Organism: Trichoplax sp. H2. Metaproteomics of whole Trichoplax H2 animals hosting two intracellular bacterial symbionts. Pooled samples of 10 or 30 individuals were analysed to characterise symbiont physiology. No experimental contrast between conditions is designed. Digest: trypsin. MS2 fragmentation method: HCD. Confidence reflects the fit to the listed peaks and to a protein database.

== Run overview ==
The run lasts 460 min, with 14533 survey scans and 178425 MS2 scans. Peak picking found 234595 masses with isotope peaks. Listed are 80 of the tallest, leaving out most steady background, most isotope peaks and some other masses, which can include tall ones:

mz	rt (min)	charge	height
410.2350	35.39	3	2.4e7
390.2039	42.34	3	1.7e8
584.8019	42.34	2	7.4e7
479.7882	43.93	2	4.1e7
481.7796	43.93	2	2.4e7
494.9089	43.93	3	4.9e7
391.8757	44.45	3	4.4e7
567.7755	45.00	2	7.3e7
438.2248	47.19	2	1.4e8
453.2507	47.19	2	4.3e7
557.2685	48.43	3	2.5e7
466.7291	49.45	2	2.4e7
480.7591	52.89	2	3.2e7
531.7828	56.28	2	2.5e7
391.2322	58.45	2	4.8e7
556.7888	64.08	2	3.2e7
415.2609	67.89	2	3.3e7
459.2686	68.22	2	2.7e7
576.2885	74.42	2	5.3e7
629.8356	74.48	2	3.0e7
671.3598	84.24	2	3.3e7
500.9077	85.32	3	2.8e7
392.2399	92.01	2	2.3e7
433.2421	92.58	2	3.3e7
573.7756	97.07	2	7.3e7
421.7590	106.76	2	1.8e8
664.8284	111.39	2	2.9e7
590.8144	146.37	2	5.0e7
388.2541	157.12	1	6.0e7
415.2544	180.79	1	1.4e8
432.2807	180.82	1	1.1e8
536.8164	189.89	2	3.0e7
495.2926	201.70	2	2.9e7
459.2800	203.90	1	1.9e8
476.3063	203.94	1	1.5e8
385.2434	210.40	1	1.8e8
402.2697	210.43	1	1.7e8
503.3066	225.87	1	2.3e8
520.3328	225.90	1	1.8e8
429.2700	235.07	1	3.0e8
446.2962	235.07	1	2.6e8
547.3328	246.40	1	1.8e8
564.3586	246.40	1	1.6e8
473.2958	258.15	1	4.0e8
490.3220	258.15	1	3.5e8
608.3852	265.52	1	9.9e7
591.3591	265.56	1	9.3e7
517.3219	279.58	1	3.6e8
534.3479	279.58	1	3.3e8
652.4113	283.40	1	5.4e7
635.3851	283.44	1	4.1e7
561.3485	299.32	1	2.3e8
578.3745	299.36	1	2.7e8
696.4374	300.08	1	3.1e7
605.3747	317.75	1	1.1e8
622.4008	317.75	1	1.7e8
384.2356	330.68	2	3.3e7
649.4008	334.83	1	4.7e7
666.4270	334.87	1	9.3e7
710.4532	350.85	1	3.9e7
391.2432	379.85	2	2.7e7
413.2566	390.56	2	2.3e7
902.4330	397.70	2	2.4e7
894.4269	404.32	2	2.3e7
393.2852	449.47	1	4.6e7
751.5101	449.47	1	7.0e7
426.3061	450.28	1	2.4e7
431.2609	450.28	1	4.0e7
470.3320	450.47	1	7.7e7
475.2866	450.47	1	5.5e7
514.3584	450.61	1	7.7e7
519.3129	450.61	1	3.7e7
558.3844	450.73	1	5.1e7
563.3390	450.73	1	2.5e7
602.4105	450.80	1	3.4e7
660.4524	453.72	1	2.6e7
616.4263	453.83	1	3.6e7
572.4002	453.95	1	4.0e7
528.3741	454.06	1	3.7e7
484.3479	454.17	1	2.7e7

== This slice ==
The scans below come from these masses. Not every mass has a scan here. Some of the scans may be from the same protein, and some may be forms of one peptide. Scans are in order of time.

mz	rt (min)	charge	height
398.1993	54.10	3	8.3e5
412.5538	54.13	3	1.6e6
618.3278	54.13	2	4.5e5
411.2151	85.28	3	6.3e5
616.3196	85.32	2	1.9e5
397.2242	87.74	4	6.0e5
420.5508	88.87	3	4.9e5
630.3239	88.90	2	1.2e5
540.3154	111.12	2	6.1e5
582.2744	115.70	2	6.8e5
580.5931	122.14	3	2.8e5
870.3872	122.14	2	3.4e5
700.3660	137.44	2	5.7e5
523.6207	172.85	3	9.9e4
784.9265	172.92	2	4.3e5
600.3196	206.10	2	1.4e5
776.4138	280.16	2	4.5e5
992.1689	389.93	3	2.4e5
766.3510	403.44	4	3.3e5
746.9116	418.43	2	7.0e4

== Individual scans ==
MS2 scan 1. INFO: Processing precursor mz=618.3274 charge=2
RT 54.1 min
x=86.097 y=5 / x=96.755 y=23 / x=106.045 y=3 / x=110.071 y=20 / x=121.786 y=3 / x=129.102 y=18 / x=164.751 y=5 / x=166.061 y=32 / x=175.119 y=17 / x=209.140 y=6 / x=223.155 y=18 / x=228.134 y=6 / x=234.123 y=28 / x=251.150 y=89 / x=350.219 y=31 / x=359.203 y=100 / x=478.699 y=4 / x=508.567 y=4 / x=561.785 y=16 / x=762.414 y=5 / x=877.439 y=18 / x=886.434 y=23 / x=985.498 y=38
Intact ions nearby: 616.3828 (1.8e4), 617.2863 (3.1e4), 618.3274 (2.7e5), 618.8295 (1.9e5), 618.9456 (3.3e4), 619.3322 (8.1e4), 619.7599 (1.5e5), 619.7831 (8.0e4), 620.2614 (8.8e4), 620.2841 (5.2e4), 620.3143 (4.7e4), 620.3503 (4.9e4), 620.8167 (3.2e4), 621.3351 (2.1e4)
Proposed sequence: IHVQQGVDPSR - 99%
Protein: Calponin-homology (CH) domain-containing protein (TRIADDRAFT_62084, B3SCS9, Trichoplax adhaerens)
Peak annotations:
m/z 86.10: imm(L/I)
m/z 110.07: imm(H)
m/z 175.12: y1
m/z 223.16: a2
m/z 228.13: internal VQ
m/z 251.15: b2
m/z 350.22: b3
m/z 359.20: y3
m/z 561.79: y10²⁺
m/z 762.41: b7
m/z 877.44: b8
m/z 886.43: y8
m/z 985.50: y9

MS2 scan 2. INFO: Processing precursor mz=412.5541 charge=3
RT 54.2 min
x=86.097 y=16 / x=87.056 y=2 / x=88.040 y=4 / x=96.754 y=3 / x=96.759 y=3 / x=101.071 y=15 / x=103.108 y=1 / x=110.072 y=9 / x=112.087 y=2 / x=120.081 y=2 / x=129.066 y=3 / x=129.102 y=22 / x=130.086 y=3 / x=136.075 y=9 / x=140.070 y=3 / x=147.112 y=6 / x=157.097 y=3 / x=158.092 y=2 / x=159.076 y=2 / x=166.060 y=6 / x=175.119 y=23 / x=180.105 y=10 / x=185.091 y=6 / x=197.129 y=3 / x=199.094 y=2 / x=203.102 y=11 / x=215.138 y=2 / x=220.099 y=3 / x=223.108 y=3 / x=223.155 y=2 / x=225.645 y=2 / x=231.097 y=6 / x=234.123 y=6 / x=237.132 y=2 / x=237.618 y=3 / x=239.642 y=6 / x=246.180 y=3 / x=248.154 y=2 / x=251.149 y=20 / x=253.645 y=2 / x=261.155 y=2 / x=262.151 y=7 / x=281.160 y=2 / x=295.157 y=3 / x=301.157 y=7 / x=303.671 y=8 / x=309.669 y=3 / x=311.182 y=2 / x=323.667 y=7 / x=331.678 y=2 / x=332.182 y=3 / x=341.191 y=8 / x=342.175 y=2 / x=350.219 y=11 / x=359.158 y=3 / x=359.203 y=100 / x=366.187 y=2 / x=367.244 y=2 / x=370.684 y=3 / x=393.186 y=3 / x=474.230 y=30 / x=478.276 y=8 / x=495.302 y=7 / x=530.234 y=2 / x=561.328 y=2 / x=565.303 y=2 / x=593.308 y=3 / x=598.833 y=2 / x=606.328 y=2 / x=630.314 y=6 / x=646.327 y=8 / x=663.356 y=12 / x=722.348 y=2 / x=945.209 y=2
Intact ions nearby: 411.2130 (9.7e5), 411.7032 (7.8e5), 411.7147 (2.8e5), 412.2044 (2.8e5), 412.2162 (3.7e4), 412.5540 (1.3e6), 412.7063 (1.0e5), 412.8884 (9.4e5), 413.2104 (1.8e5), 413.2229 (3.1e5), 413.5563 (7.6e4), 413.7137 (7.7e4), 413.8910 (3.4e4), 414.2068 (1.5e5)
Same neutral mass as scan 1, in a different charge state and at about the same time. Recurring here: scan 1's b2, b3, y1 and y3.
Proposed sequence: IHVQQGVDPSR - 99%
Protein: Calponin-homology (CH) domain-containing protein (TRIADDRAFT_62084, B3SCS9, Trichoplax adhaerens)
Peak annotations:
m/z 86.10: imm(L/I)
m/z 88.04: imm(D)
m/z 101.07: imm(Q)
m/z 110.07: imm(H)
m/z 112.09: imm(R-NH3)
m/z 129.10: internal GV-CO
m/z 157.10: internal GV
m/z 158.09: y1-NH3
m/z 175.12: y1
m/z 180.11: y3²⁺
m/z 185.09: internal PS
m/z 223.16: a2
m/z 237.62: y4²⁺
m/z 239.64: b4²⁺
m/z 251.15: b2
m/z 262.15: y2
m/z 295.16: b5-NH3²⁺
m/z 303.67: b5²⁺
m/z 323.67: b6-NH3²⁺
m/z 332.18: b6²⁺
m/z 341.19: y3-H2O
m/z 342.18: y3-NH3
m/z 350.22: b3
m/z 359.20: y3
m/z 370.68: y7-H2O²⁺
m/z 474.23: y4
m/z 478.28: b4
m/z 630.31: y6
m/z 646.33: b6-NH3
m/z 663.36: b6

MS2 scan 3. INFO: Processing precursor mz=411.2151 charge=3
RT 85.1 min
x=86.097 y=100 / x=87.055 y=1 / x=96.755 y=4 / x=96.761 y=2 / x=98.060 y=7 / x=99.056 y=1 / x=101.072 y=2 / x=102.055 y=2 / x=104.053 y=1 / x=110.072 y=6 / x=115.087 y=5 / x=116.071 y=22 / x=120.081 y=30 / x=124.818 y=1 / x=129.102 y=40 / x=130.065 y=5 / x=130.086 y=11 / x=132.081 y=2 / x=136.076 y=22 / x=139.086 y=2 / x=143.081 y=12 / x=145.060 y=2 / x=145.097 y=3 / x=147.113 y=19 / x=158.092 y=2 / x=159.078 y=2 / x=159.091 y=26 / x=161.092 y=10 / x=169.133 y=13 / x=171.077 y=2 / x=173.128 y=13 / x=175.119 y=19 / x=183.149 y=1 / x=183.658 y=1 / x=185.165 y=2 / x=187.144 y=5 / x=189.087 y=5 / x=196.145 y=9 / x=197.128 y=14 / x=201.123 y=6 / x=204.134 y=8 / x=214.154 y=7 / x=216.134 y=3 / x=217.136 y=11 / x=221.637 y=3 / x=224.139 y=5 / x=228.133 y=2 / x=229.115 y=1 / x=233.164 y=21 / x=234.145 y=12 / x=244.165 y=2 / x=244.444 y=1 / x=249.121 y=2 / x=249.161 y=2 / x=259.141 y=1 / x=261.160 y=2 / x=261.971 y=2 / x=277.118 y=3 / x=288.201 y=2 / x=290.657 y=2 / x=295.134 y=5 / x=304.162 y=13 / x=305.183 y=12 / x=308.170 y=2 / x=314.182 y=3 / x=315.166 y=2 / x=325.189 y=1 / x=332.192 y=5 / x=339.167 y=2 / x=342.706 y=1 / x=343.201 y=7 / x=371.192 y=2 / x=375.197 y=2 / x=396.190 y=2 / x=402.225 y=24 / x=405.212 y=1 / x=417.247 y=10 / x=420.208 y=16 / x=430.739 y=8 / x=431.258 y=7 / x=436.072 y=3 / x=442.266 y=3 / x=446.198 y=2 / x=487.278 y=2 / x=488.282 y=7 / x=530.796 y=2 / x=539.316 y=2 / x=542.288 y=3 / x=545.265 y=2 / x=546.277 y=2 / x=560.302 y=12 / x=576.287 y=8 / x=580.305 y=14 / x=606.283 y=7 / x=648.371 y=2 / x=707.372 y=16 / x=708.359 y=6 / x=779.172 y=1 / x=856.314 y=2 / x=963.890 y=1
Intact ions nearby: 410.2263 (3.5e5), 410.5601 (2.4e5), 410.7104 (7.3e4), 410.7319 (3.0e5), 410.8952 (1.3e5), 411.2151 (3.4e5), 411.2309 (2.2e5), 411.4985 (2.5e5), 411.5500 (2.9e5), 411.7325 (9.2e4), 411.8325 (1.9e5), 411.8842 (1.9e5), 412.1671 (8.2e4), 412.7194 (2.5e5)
Proposed sequence: VKVDPSWDASK - 99%
Protein: Calponin-homology (CH) domain-containing protein (TRIADDRAFT_62084, B3SCS9, Trichoplax adhaerens)
Peak annotations:
m/z 129.10: y1-H2O
m/z 130.09: y1-NH3
m/z 147.11: y1
m/z 159.09: imm(W)
m/z 216.13: y2-H2O
m/z 221.64: b4²⁺
m/z 234.15: y2
m/z 261.16: b5-H2O²⁺
m/z 295.13: y5-NH3²⁺
m/z 305.18: y3
m/z 405.21: p-H2O³⁺
m/z 420.21: y4
m/z 442.27: b4
m/z 539.32: b5
m/z 606.28: y5
Looks chimeric with: SRDSVPVLAER, charge 3, m/z 410.23; its peaks: y1 175.12, y2 304.16, y3 375.20, b4 446.20, y4 488.28, b5 545.27

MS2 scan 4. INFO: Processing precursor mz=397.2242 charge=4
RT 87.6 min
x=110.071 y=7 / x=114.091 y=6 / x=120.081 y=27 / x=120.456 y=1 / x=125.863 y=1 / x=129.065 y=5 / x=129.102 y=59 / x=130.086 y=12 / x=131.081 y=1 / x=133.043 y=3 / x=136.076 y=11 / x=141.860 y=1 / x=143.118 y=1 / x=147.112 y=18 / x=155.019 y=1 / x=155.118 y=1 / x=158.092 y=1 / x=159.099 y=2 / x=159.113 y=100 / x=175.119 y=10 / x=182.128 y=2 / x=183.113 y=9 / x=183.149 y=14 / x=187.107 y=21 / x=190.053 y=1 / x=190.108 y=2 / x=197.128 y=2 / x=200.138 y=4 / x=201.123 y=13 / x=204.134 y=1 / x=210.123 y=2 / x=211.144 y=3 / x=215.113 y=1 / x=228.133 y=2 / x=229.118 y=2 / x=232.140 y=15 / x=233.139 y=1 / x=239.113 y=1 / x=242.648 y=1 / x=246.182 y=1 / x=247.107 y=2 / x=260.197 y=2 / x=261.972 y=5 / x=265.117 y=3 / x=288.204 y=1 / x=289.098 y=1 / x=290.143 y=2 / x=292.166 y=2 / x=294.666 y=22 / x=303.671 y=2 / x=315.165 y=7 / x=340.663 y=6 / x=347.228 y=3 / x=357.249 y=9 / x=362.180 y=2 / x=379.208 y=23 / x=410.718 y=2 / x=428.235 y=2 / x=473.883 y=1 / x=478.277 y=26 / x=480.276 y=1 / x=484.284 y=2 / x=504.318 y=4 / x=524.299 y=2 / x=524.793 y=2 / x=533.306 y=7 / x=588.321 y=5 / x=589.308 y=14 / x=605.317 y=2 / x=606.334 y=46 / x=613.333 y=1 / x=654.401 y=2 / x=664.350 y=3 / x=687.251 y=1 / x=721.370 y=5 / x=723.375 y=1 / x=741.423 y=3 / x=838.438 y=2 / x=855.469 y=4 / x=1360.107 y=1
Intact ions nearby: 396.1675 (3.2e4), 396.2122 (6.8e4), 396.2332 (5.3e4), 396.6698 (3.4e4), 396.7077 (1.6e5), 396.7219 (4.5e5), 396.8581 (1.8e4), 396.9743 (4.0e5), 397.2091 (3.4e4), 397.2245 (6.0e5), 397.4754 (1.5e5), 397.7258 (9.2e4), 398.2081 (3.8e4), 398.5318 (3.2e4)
Proposed sequence: VEYKPLNSGLHTVK at M+1 - 99%
Protein: Calponin-homology (CH) domain-containing protein (TRIADDRAFT_62084, B3SCS9, Trichoplax adhaerens)
Peak annotations:
m/z 110.07: imm(H)
m/z 129.10: y1-H2O
m/z 130.09: y1-NH3
m/z 136.08: imm(Y)
m/z 147.11: y1
m/z 201.12: a2
m/z 229.12: b2
m/z 242.65: y4²⁺
m/z 246.18: y2
m/z 347.23: y3
m/z 428.24: y8²⁺
m/z 484.28: y4
m/z 524.30: y10-H2O²⁺
m/z 524.79: y10-NH3²⁺
m/z 533.31: y10²⁺
m/z 654.40: y6
m/z 741.42: y7
m/z 838.44: y8-NH3
m/z 855.47: y8

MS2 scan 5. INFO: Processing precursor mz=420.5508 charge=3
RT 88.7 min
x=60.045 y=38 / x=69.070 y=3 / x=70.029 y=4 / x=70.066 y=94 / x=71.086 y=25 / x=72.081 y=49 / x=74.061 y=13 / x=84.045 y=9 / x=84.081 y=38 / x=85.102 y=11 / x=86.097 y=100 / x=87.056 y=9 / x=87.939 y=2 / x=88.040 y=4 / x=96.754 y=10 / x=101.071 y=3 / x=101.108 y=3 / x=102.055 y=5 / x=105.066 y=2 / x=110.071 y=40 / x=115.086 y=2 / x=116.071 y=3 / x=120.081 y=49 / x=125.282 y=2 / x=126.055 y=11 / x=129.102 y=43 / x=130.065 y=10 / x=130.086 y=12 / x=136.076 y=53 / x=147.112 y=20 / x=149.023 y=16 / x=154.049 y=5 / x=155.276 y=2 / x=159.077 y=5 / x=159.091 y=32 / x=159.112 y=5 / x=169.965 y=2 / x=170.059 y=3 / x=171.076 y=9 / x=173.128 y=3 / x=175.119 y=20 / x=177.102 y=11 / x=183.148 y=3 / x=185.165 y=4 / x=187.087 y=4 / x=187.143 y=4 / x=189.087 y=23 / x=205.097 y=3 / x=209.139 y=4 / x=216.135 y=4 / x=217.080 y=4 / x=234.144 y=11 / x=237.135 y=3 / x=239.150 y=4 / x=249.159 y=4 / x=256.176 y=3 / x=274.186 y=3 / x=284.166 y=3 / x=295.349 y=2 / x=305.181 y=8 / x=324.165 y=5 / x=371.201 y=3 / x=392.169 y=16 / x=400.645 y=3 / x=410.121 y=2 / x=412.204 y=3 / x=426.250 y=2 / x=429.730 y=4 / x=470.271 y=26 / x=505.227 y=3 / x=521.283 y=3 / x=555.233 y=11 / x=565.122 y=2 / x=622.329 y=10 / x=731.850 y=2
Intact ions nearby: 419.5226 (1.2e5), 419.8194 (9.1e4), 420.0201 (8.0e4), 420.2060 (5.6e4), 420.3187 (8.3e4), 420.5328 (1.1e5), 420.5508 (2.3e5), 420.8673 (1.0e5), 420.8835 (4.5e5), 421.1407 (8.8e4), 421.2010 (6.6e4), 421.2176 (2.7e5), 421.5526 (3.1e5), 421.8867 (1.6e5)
Proposed sequence: VRVDPSWDASK - 98%
Protein: Calponin-homology (CH) domain-containing protein (TRIADDRAFT_62084, B3SCS9, Trichoplax adhaerens)
Peak annotations:
m/z 60.05: imm(S)
m/z 70.07: imm(P)
m/z 72.08: imm(V)
m/z 74.06: y1²⁺
m/z 84.08: imm(K-NH3)
m/z 88.04: imm(D)
m/z 101.11: imm(K)
m/z 120.08: b2-NH3²⁺
m/z 129.10: y1-H2O
m/z 130.09: y1-NH3
m/z 147.11: y1
m/z 159.09: imm(W)
m/z 216.14: y2-H2O
m/z 234.14: y2
m/z 239.15: b2-NH3
m/z 256.18: b2
m/z 284.17: b5²⁺
m/z 305.18: y3
m/z 371.20: internal RVD
m/z 412.20: b7-NH3²⁺
m/z 470.27: b4

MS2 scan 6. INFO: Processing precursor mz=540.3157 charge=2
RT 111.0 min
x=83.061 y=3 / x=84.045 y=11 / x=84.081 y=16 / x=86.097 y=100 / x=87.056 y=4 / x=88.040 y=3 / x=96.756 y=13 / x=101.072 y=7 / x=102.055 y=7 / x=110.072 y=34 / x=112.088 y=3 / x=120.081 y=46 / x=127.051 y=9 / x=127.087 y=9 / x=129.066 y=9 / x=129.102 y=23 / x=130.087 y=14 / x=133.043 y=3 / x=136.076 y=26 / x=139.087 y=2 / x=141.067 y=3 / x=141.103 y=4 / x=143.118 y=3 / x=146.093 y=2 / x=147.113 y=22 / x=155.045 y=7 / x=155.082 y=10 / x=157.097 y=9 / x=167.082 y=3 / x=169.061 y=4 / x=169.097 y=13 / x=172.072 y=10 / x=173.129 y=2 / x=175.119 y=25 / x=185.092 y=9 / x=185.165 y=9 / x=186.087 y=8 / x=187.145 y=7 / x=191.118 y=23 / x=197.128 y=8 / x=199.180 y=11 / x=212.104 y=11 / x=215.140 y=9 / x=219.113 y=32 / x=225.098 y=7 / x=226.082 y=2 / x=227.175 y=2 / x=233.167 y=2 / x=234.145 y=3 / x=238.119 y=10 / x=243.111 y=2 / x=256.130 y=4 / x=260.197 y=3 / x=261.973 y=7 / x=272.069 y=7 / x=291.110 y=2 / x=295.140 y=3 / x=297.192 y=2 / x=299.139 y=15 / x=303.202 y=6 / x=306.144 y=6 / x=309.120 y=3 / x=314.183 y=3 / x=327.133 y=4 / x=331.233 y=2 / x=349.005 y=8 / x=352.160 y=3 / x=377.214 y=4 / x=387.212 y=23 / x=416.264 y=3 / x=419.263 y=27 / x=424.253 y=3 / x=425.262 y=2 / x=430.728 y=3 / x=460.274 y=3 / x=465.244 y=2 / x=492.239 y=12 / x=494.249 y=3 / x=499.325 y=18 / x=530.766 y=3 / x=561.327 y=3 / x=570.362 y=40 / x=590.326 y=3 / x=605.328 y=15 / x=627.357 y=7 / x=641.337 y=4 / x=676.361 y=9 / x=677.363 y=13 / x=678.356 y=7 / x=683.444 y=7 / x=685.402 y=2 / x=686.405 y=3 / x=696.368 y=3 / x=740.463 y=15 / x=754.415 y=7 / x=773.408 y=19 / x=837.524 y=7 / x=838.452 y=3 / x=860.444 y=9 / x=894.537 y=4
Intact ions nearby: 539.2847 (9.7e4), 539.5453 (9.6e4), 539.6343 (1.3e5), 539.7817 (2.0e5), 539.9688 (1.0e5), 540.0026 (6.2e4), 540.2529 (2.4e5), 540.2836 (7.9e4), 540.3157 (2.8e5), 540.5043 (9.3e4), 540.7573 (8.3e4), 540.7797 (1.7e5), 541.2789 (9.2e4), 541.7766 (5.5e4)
Proposed sequence: ANGPGIAPVGVK - 99%
Protein: Calponin-homology (CH) domain-containing protein (TRIADDRAFT_62084, B3SCS9, Trichoplax adhaerens)
Peak annotations:
m/z 84.08: imm(K-NH3)
m/z 86.10: imm(L/I)
m/z 87.06: imm(N)
m/z 129.10: y1-H2O
m/z 130.09: y1-NH3
m/z 147.11: y1
m/z 169.06: b2-NH3
m/z 186.09: b2
m/z 212.10: internal GPG
m/z 225.10: b3-H2O
m/z 226.08: b3-NH3
m/z 243.11: b3
m/z 303.20: y3
m/z 419.26: y9²⁺
m/z 499.33: y5
m/z 570.36: y6
m/z 678.36: b8
m/z 683.44: y7
m/z 740.46: y8
m/z 837.52: y9
m/z 894.54: y10
Looks chimeric with: FASPAIDTTR, charge 2, m/z 539.78; its peaks: y1 175.12, b2 219.11, b3 306.14, y3 377.21, y4 492.24, y5 605.33, y6 676.36, y8 860.44

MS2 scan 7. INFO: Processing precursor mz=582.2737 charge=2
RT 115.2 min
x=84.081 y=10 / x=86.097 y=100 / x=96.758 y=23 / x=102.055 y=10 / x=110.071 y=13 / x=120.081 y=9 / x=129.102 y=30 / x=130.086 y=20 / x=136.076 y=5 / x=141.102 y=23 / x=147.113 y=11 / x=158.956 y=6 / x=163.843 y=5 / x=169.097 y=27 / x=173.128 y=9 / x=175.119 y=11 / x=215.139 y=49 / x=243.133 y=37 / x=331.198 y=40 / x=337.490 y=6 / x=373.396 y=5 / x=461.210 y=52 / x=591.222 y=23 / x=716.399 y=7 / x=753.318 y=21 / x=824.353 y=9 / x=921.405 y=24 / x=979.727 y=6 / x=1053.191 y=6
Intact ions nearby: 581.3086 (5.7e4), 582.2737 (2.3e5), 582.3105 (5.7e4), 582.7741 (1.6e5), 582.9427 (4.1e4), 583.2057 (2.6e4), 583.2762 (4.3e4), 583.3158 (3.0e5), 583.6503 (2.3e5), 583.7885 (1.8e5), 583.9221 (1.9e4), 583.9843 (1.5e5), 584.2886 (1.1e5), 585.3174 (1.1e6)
Proposed sequence: IEPAFC[Carbamidomethyl]DPSK - 99%
Protein: Calponin-homology (CH) domain-containing protein (TRIADDRAFT_62084, B3SCS9, Trichoplax adhaerens)
Peak annotations:
m/z 84.08: imm(K-NH3)
m/z 86.10: imm(L/I)
m/z 102.06: imm(E)
m/z 120.08: imm(F)
m/z 129.10: y1-H2O
m/z 130.09: y1-NH3
m/z 141.10: internal PA-CO
m/z 147.11: y1
m/z 169.10: internal PA
m/z 215.14: a2
m/z 243.13: b2
m/z 331.20: y3
m/z 461.21: y8²⁺
m/z 591.22: internal PAFC[Carbamidomethyl]D
m/z 753.32: y6
m/z 824.35: y7
m/z 921.41: y8

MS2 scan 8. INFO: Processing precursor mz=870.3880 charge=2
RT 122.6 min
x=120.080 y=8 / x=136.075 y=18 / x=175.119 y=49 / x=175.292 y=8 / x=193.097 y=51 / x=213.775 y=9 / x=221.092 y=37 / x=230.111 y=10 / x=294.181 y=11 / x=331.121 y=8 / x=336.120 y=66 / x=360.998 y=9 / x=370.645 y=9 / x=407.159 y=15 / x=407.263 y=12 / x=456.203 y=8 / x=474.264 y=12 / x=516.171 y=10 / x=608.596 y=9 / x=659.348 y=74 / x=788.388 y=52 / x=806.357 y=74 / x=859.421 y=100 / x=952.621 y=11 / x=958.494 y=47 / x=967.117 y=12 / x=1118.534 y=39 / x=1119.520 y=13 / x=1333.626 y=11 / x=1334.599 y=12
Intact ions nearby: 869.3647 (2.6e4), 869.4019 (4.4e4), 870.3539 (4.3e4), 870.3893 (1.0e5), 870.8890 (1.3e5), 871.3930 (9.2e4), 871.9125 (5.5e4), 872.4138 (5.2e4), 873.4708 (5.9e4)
Proposed sequence: GYDASQC[Carbamidomethyl]VAEGQGLER - 99%
Protein: Calponin-homology (CH) domain-containing protein (TRIADDRAFT_62084, B3SCS9, Trichoplax adhaerens)
Peak annotations:
m/z 136.08: imm(Y)
m/z 175.12: y1
m/z 193.10: a2
m/z 221.09: b2
m/z 336.12: b3
m/z 407.16: b4
m/z 474.26: y4
m/z 659.35: y6
m/z 788.39: y7
m/z 859.42: y8
m/z 958.49: y9
m/z 1118.53: y10
m/z 1333.63: y12

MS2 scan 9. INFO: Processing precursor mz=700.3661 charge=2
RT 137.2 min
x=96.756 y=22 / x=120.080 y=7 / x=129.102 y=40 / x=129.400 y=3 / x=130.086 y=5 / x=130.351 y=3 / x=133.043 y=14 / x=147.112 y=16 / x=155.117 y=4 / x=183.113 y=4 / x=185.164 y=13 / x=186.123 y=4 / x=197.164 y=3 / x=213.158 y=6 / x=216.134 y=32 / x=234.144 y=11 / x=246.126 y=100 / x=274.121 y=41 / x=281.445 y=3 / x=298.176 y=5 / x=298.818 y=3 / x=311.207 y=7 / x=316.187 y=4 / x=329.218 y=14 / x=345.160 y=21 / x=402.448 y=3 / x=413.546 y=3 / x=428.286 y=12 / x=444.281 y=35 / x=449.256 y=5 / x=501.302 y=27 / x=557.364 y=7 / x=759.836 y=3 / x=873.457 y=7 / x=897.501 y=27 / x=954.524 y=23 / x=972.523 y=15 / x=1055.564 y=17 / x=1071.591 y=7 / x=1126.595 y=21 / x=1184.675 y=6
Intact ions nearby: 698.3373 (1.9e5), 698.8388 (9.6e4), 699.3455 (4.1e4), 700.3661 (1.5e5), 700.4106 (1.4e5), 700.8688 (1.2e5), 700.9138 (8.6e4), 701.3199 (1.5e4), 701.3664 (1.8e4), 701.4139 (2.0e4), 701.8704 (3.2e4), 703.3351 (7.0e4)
Proposed sequence: C[Carbamidomethyl]IATGPGIEPASVK - 90%
Protein: Calponin-homology (CH) domain-containing protein (TRIADDRAFT_62084, B3SCS9, Trichoplax adhaerens)
Peak annotations:
m/z 129.10: y1-H2O
m/z 130.09: y1-NH3
m/z 133.04: a1
m/z 147.11: y1
m/z 246.13: a2
m/z 274.12: b2
m/z 316.19: y3-NH3
m/z 345.16: b3
m/z 449.26: y9²⁺
m/z 501.30: y5
m/z 897.50: y9
m/z 954.52: y10
m/z 1055.56: y11
m/z 1126.60: y12
Looks chimeric with: SKLVVNSDIPLSK, charge 2, m/z 700.41; its peaks: b2 216.13, y2 234.14, b3 329.22, b4 428.29, y4 444.28, y5 557.36

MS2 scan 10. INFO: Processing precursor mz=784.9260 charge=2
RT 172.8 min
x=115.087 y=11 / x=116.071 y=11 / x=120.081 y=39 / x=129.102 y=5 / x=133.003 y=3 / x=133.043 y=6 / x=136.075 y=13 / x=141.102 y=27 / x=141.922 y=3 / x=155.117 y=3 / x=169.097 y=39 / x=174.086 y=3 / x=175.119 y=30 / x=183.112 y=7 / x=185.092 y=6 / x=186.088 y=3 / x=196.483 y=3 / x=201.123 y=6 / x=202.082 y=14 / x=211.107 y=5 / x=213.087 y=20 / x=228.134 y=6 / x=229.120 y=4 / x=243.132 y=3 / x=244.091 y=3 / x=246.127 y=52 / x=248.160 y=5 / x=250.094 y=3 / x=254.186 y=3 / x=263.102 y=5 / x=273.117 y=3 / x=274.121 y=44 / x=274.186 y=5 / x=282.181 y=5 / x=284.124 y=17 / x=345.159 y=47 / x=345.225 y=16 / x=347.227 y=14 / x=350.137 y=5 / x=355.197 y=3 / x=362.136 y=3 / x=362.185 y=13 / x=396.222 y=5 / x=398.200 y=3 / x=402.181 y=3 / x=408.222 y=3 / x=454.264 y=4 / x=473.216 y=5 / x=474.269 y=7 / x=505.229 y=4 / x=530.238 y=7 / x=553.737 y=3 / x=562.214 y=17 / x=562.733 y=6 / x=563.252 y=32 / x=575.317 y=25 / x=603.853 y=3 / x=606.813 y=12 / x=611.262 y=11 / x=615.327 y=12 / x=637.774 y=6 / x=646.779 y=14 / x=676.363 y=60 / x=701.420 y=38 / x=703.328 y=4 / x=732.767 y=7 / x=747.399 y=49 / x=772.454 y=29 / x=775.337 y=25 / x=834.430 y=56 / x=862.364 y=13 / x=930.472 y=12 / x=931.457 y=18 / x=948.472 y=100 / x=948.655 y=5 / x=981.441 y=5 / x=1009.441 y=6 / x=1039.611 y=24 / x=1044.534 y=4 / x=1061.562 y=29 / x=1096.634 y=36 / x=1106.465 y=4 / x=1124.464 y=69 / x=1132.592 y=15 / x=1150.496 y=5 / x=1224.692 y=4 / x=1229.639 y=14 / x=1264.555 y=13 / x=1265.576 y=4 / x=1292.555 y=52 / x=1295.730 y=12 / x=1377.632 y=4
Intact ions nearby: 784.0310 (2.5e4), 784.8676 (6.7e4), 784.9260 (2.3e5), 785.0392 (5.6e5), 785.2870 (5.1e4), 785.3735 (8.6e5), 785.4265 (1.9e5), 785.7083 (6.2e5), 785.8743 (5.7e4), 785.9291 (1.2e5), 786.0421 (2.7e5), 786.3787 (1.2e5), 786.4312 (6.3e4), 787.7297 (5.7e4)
Proposed sequence: C[Carbamidomethyl]LAQGPGLAPTGVVTK - 99%
Protein: Calponin-homology (CH) domain-containing protein (TRIADDRAFT_62084, B3SCS9, Trichoplax adhaerens)
Peak annotations:
m/z 129.10: y1-H2O
m/z 133.04: a1
m/z 246.13: a2
m/z 248.16: y2
m/z 274.12: b2
m/z 282.18: internal LAP
m/z 345.16: b3
m/z 347.23: y3
m/z 355.20: internal PTGV
m/z 454.26: internal PTGVV
m/z 473.22: b4
m/z 530.24: b5
m/z 701.42: y7
m/z 772.45: y8
m/z 1039.61: y11
m/z 1096.63: y12
m/z 1224.69: y13
m/z 1295.73: y14
Looks chimeric with: YRNEPDSFDPAINSATTEAVR, charge 3, m/z 785.04; its peaks: y1 175.12, y2 274.19, y3 345.23, y4 474.27, b4 563.25, y5 575.32, y6 676.36, y7 747.40, b6 775.34, y8 834.43, b7 862.36, y9 948.47, b8 1009.44, y10 1061.56, b9 1124.46, y11 1132.59, y12 1229.64, b11 1292.56

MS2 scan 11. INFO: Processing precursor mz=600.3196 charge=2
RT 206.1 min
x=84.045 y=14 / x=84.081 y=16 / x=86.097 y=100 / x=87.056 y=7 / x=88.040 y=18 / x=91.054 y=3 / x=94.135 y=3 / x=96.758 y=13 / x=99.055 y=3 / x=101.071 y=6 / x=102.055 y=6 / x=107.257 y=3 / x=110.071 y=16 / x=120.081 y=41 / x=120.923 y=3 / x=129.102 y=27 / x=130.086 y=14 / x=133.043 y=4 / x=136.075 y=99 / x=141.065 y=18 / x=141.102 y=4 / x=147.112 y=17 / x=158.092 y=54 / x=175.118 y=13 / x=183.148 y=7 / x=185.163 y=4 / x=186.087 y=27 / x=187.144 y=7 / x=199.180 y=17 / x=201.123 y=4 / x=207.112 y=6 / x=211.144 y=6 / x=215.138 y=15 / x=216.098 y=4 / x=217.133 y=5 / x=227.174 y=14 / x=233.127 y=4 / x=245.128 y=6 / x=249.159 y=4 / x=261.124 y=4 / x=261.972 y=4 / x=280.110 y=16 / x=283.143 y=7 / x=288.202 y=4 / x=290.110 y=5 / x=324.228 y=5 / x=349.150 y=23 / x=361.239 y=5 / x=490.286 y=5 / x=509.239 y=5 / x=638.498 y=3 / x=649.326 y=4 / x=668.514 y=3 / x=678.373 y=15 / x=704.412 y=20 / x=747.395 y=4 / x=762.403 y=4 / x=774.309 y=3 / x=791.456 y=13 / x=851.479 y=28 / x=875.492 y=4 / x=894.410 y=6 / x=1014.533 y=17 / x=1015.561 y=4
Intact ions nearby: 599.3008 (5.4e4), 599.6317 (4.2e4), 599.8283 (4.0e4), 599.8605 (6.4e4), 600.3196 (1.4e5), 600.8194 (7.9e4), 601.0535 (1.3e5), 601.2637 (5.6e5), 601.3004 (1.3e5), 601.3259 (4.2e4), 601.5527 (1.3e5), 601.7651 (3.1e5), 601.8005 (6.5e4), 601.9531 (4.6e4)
Proposed sequence: NAYFTIETLK - 99%
Protein: Calponin-homology (CH) domain-containing protein (TRIADDRAFT_62084, B3SCS9, Trichoplax adhaerens)
Peak annotations:
m/z 84.05: imm(E-H2O)
m/z 84.08: imm(K-NH3)
m/z 86.10: imm(L/I)
m/z 87.06: a1
m/z 102.06: imm(E)
m/z 120.08: imm(F)
m/z 129.10: y1-H2O
m/z 130.09: y1-NH3
m/z 136.08: imm(Y)
m/z 147.11: y1
m/z 158.09: a2
m/z 186.09: b2
m/z 187.14: internal TI-CO
m/z 215.14: internal TI
m/z 349.15: b3
m/z 361.24: y3
m/z 490.29: y4
m/z 704.41: y6
m/z 851.48: y7
m/z 1014.53: y8

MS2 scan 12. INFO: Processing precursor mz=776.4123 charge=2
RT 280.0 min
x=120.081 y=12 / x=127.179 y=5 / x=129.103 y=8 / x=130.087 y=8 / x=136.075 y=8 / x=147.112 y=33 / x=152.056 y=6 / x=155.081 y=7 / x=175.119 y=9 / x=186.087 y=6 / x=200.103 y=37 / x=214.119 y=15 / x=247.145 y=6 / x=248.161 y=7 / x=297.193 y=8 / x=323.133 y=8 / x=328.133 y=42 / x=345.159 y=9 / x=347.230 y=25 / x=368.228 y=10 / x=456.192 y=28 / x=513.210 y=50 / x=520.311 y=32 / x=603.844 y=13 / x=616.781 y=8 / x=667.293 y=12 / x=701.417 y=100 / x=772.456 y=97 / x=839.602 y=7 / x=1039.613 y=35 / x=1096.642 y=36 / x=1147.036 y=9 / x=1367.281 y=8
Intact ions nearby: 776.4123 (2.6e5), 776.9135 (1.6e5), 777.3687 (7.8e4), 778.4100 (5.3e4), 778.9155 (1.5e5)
Against scan 10, the neutral mass is about 17.03 Da lighter. The peaks in common include scan 10's y2, y3, y7, y8, y11 and y12. Moved by the same mass: that scan's b3 to 328.13, b4 to 456.19, b5 to 513.21.
Proposed sequence: C[Pyro-carbamidomethyl]LAQGPGLAPTGVVTK - 70%; something unlisted - 30%
Protein: Calponin-homology (CH) domain-containing protein (TRIADDRAFT_62084, B3SCS9, Trichoplax adhaerens), if the peptide is right
Peak annotations:
m/z 129.10: y1-H2O
m/z 130.09: y1-NH3
m/z 147.11: y1
m/z 155.08: internal GP
m/z 186.09: internal QG
m/z 200.10: internal AQ
m/z 248.16: y2
m/z 328.13: b3
m/z 347.23: y3
m/z 456.19: b4
m/z 513.21: b5
m/z 520.31: y11²⁺
m/z 603.84: y13-H2O²⁺
m/z 667.29: b7
m/z 701.42: y7
m/z 772.46: y8
m/z 1039.61: y11
m/z 1096.64: y12

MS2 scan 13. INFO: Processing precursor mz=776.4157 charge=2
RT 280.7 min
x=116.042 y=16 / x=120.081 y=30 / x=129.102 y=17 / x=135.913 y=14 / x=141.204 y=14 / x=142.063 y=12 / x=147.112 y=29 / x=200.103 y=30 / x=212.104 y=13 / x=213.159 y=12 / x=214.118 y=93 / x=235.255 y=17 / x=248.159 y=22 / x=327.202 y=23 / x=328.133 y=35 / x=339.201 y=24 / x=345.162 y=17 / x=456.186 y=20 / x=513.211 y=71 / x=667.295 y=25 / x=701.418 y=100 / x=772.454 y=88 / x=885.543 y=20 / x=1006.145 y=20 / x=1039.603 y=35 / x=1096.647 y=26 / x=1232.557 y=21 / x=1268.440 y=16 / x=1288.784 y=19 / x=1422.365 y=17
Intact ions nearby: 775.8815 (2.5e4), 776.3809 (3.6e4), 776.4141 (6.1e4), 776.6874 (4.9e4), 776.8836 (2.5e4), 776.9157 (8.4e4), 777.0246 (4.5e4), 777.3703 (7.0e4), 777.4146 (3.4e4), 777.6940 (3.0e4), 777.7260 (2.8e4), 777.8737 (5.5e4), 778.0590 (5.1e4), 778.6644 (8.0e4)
Compared with scan 10, this peptide measures about 17.02 Da lighter. Recurring here: scan 10's y2, y7, y8, y11 and y12. Moved by the same mass: that scan's b3 to 328.13, b4 to 456.19, b5 to 513.21.
Proposed sequence: C[Pyro-carbamidomethyl]LAQGPGLAPTGVVTK - 70%; something unlisted - 30%
Protein: Calponin-homology (CH) domain-containing protein (TRIADDRAFT_62084, B3SCS9, Trichoplax adhaerens), if the peptide is right
Peak annotations:
m/z 129.10: y1-H2O
m/z 147.11: y1
m/z 200.10: internal AQ
m/z 212.10: internal GPG
m/z 248.16: y2
m/z 328.13: b3
m/z 339.20: internal PGLA
m/z 456.19: b4
m/z 513.21: b5
m/z 667.30: b7
m/z 701.42: y7
m/z 772.45: y8
m/z 885.54: y9
m/z 1039.60: y11
m/z 1096.65: y12

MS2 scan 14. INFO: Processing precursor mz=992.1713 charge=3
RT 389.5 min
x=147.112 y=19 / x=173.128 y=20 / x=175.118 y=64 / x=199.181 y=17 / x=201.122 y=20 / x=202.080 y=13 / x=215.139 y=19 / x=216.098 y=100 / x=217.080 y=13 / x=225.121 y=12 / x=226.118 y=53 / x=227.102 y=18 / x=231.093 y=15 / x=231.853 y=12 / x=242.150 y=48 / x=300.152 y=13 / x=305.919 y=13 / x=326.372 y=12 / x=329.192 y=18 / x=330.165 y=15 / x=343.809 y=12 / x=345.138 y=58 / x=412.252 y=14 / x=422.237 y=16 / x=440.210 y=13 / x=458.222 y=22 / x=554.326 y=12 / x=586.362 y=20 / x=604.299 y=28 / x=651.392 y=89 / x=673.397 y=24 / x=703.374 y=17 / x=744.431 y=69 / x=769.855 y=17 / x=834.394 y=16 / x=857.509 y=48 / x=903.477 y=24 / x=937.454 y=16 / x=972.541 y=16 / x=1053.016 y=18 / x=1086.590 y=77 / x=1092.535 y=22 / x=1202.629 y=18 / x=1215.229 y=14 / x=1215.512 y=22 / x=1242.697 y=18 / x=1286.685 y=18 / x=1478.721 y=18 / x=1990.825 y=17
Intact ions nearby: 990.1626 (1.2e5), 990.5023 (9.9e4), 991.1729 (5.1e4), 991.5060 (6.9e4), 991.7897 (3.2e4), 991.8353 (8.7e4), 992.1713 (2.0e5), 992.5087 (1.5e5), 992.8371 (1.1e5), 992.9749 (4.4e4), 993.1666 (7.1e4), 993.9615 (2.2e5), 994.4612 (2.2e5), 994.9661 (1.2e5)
Proposed sequence: SQELLADIIDNNDGTFTVEFTPPKPGR - 90%
Protein: Calponin-homology (CH) domain-containing protein (TRIADDRAFT_62084, B3SCS9, Trichoplax adhaerens)
Peak annotations:
m/z 175.12: y1
m/z 216.10: b2
m/z 300.15: internal LAD
m/z 329.19: y3
m/z 330.17: internal TVE
m/z 345.14: b3
m/z 440.21: b4-H2O
m/z 458.22: b4
m/z 651.39: y6
m/z 1053.02: y19²⁺

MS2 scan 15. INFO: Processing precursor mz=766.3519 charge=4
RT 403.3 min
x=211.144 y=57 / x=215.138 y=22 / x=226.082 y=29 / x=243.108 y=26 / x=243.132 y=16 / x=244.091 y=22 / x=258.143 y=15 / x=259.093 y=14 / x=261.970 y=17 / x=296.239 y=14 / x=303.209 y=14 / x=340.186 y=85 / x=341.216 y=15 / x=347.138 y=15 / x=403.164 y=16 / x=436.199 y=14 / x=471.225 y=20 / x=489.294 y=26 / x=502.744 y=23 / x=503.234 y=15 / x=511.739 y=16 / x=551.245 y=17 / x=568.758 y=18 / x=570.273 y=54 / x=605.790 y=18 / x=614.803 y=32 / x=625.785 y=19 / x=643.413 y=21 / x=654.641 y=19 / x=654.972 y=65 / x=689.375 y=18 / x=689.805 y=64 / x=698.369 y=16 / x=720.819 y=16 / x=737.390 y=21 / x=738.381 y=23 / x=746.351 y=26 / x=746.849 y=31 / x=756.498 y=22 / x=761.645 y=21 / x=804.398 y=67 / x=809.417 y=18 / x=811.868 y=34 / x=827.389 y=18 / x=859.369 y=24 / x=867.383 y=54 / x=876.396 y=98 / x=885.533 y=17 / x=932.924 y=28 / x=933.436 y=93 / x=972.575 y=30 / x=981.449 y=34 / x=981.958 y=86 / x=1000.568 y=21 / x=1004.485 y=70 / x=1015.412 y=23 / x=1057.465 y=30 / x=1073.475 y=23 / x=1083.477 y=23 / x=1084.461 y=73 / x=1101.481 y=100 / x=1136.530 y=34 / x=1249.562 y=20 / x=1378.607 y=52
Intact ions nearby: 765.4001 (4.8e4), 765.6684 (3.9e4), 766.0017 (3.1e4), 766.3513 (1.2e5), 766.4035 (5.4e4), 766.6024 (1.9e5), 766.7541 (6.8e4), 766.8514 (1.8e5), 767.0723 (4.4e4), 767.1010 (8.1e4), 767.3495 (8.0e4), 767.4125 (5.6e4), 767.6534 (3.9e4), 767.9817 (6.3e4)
Proposed sequence: NQDIREDETPIEMLENMAEDAEWKR - 99%
Protein: Calponin-homology (CH) domain-containing protein (TRIADDRAFT_62084, B3SCS9, Trichoplax adhaerens)
Peak annotations:
m/z 211.14: internal PI
m/z 215.14: internal IE-CO
m/z 226.08: b2-NH3
m/z 243.11: b2
m/z 243.13: internal IE
m/z 244.09: internal QD
m/z 303.21: y2
m/z 340.19: internal PIE
m/z 436.20: b7²⁺
m/z 471.23: b4
m/z 489.29: y3
m/z 502.74: y8²⁺
m/z 551.25: b9²⁺
m/z 654.64: y16³⁺
m/z 689.38: y5
m/z 689.81: y11²⁺
m/z 746.35: y12²⁺
m/z 746.85: y12²⁺ isotope
m/z 804.40: y6
m/z 811.87: y13²⁺
m/z 867.38: y14-H2O²⁺
m/z 876.40: y14²⁺
m/z 932.92: y15²⁺
m/z 933.44: y7
m/z 981.45: y16²⁺
m/z 1004.49: y8
m/z 1083.48: b9-H2O
m/z 1084.46: b9-NH3
m/z 1101.48: b9
m/z 1249.56: y10
m/z 1378.61: y11

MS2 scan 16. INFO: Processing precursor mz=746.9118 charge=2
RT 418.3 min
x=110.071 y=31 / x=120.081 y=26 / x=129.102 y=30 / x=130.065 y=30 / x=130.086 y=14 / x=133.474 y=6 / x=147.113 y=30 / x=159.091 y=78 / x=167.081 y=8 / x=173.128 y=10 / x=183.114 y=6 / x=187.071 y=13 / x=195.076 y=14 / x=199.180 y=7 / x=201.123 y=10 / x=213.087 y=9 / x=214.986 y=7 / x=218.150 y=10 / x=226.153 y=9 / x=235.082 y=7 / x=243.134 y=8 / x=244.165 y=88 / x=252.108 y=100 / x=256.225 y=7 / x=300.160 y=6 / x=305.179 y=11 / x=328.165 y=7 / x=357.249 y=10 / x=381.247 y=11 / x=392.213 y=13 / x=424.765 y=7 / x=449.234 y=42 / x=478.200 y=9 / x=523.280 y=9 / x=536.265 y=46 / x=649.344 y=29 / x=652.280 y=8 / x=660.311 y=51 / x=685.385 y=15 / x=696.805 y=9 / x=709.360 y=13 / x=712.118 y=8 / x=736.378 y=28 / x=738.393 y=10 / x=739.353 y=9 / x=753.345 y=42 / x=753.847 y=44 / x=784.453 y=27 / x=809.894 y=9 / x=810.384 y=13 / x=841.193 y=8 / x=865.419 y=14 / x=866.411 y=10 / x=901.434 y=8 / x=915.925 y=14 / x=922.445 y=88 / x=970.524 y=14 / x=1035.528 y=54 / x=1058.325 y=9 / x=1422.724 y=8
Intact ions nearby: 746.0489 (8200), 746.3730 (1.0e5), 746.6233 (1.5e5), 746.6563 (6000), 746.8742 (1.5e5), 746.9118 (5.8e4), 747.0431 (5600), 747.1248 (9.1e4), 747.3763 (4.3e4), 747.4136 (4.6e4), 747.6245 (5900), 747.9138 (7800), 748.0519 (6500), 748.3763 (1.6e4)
Proposed sequence: [Gln->pyro-Glu]-QALLNWVNDVLPK - 99%
Protein: Calponin-homology (CH) domain-containing protein (TRIADDRAFT_62084, B3SCS9, Trichoplax adhaerens)
Peak annotations:
m/z 129.10: y1-H2O
m/z 130.09: y1-NH3
m/z 147.11: y1
m/z 159.09: imm(W)
m/z 226.15: y2-H2O
m/z 244.17: y2
m/z 357.25: y3
m/z 392.21: b4-NH3
m/z 523.28: b5
m/z 685.39: y6
m/z 709.36: b6
m/z 738.39: p-NH3²⁺
m/z 784.45: y7
m/z 970.52: y8
Looks chimeric with: HNPEQEKEVLDWIETVIGESLSGSSAK, charge 4, m/z 746.37; its peaks: y2 218.15, b2 252.11, y3 305.18, y5 449.23, b4 478.20, y6 536.27, y8 736.38, y9 865.42, y10 922.45, y11 1035.53

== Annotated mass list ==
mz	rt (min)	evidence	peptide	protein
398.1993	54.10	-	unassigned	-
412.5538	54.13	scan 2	IHVQQGVDPSR	Calponin-homology (CH) domain-containing protein (B3SCS9)
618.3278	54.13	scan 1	IHVQQGVDPSR	Calponin-homology (CH) domain-containing protein (B3SCS9)
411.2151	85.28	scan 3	VKVDPSWDASK	Calponin-homology (CH) domain-containing protein (B3SCS9)
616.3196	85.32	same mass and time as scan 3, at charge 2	VKVDPSWDASK	Calponin-homology (CH) domain-containing protein (B3SCS9)
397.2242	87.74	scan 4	VEYKPLNSGLHTVK at M+1	Calponin-homology (CH) domain-containing protein (B3SCS9)
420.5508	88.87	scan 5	VRVDPSWDASK	Calponin-homology (CH) domain-containing protein (B3SCS9)
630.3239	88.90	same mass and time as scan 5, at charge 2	VRVDPSWDASK	Calponin-homology (CH) domain-containing protein (B3SCS9)
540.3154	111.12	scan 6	ANGPGIAPVGVK	Calponin-homology (CH) domain-containing protein (B3SCS9)
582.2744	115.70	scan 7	IEPAFC[Carbamidomethyl]DPSK	Calponin-homology (CH) domain-containing protein (B3SCS9)
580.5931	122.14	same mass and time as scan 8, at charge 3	GYDASQC[Carbamidomethyl]VAEGQGLER	Calponin-homology (CH) domain-containing protein (B3SCS9)
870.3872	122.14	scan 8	GYDASQC[Carbamidomethyl]VAEGQGLER	Calponin-homology (CH) domain-containing protein (B3SCS9)
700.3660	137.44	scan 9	C[Carbamidomethyl]IATGPGIEPASVK	Calponin-homology (CH) domain-containing protein (B3SCS9)
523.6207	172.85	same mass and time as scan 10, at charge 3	C[Carbamidomethyl]LAQGPGLAPTGVVTK	Calponin-homology (CH) domain-containing protein (B3SCS9)
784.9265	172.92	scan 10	C[Carbamidomethyl]LAQGPGLAPTGVVTK	Calponin-homology (CH) domain-containing protein (B3SCS9)
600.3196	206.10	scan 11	NAYFTIETLK	Calponin-homology (CH) domain-containing protein (B3SCS9)
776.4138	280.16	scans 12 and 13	C[Pyro-carbamidomethyl]LAQGPGLAPTGVVTK (uncertain)	Calponin-homology (CH) domain-containing protein (B3SCS9), if the peptide is right
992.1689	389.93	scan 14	SQELLADIIDNNDGTFTVEFTPPKPGR	Calponin-homology (CH) domain-containing protein (B3SCS9)
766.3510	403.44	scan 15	NQDIREDETPIEMLENMAEDAEWKR	Calponin-homology (CH) domain-containing protein (B3SCS9)
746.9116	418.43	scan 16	[Gln->pyro-Glu]-QALLNWVNDVLPK	Calponin-homology (CH) domain-containing protein (B3SCS9)

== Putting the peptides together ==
- Scans 1, 2, 3, 4, 5, 6, 7, 8, 9, 10, 11, 14, 15 and 16: 13 peptides of Calponin-homology (CH) domain-containing protein (TRIADDRAFT_62084, B3SCS9, Trichoplax adhaerens). These scans cover residues 7-31, 184-196, 457-470, 485-495, 609-618, 774-784, 787-798, 830-856, 992-1007, 1271-1280, 1367-1391 and 1473-1488 of its 3834 residues. Scans 12 and 13 may belong here too.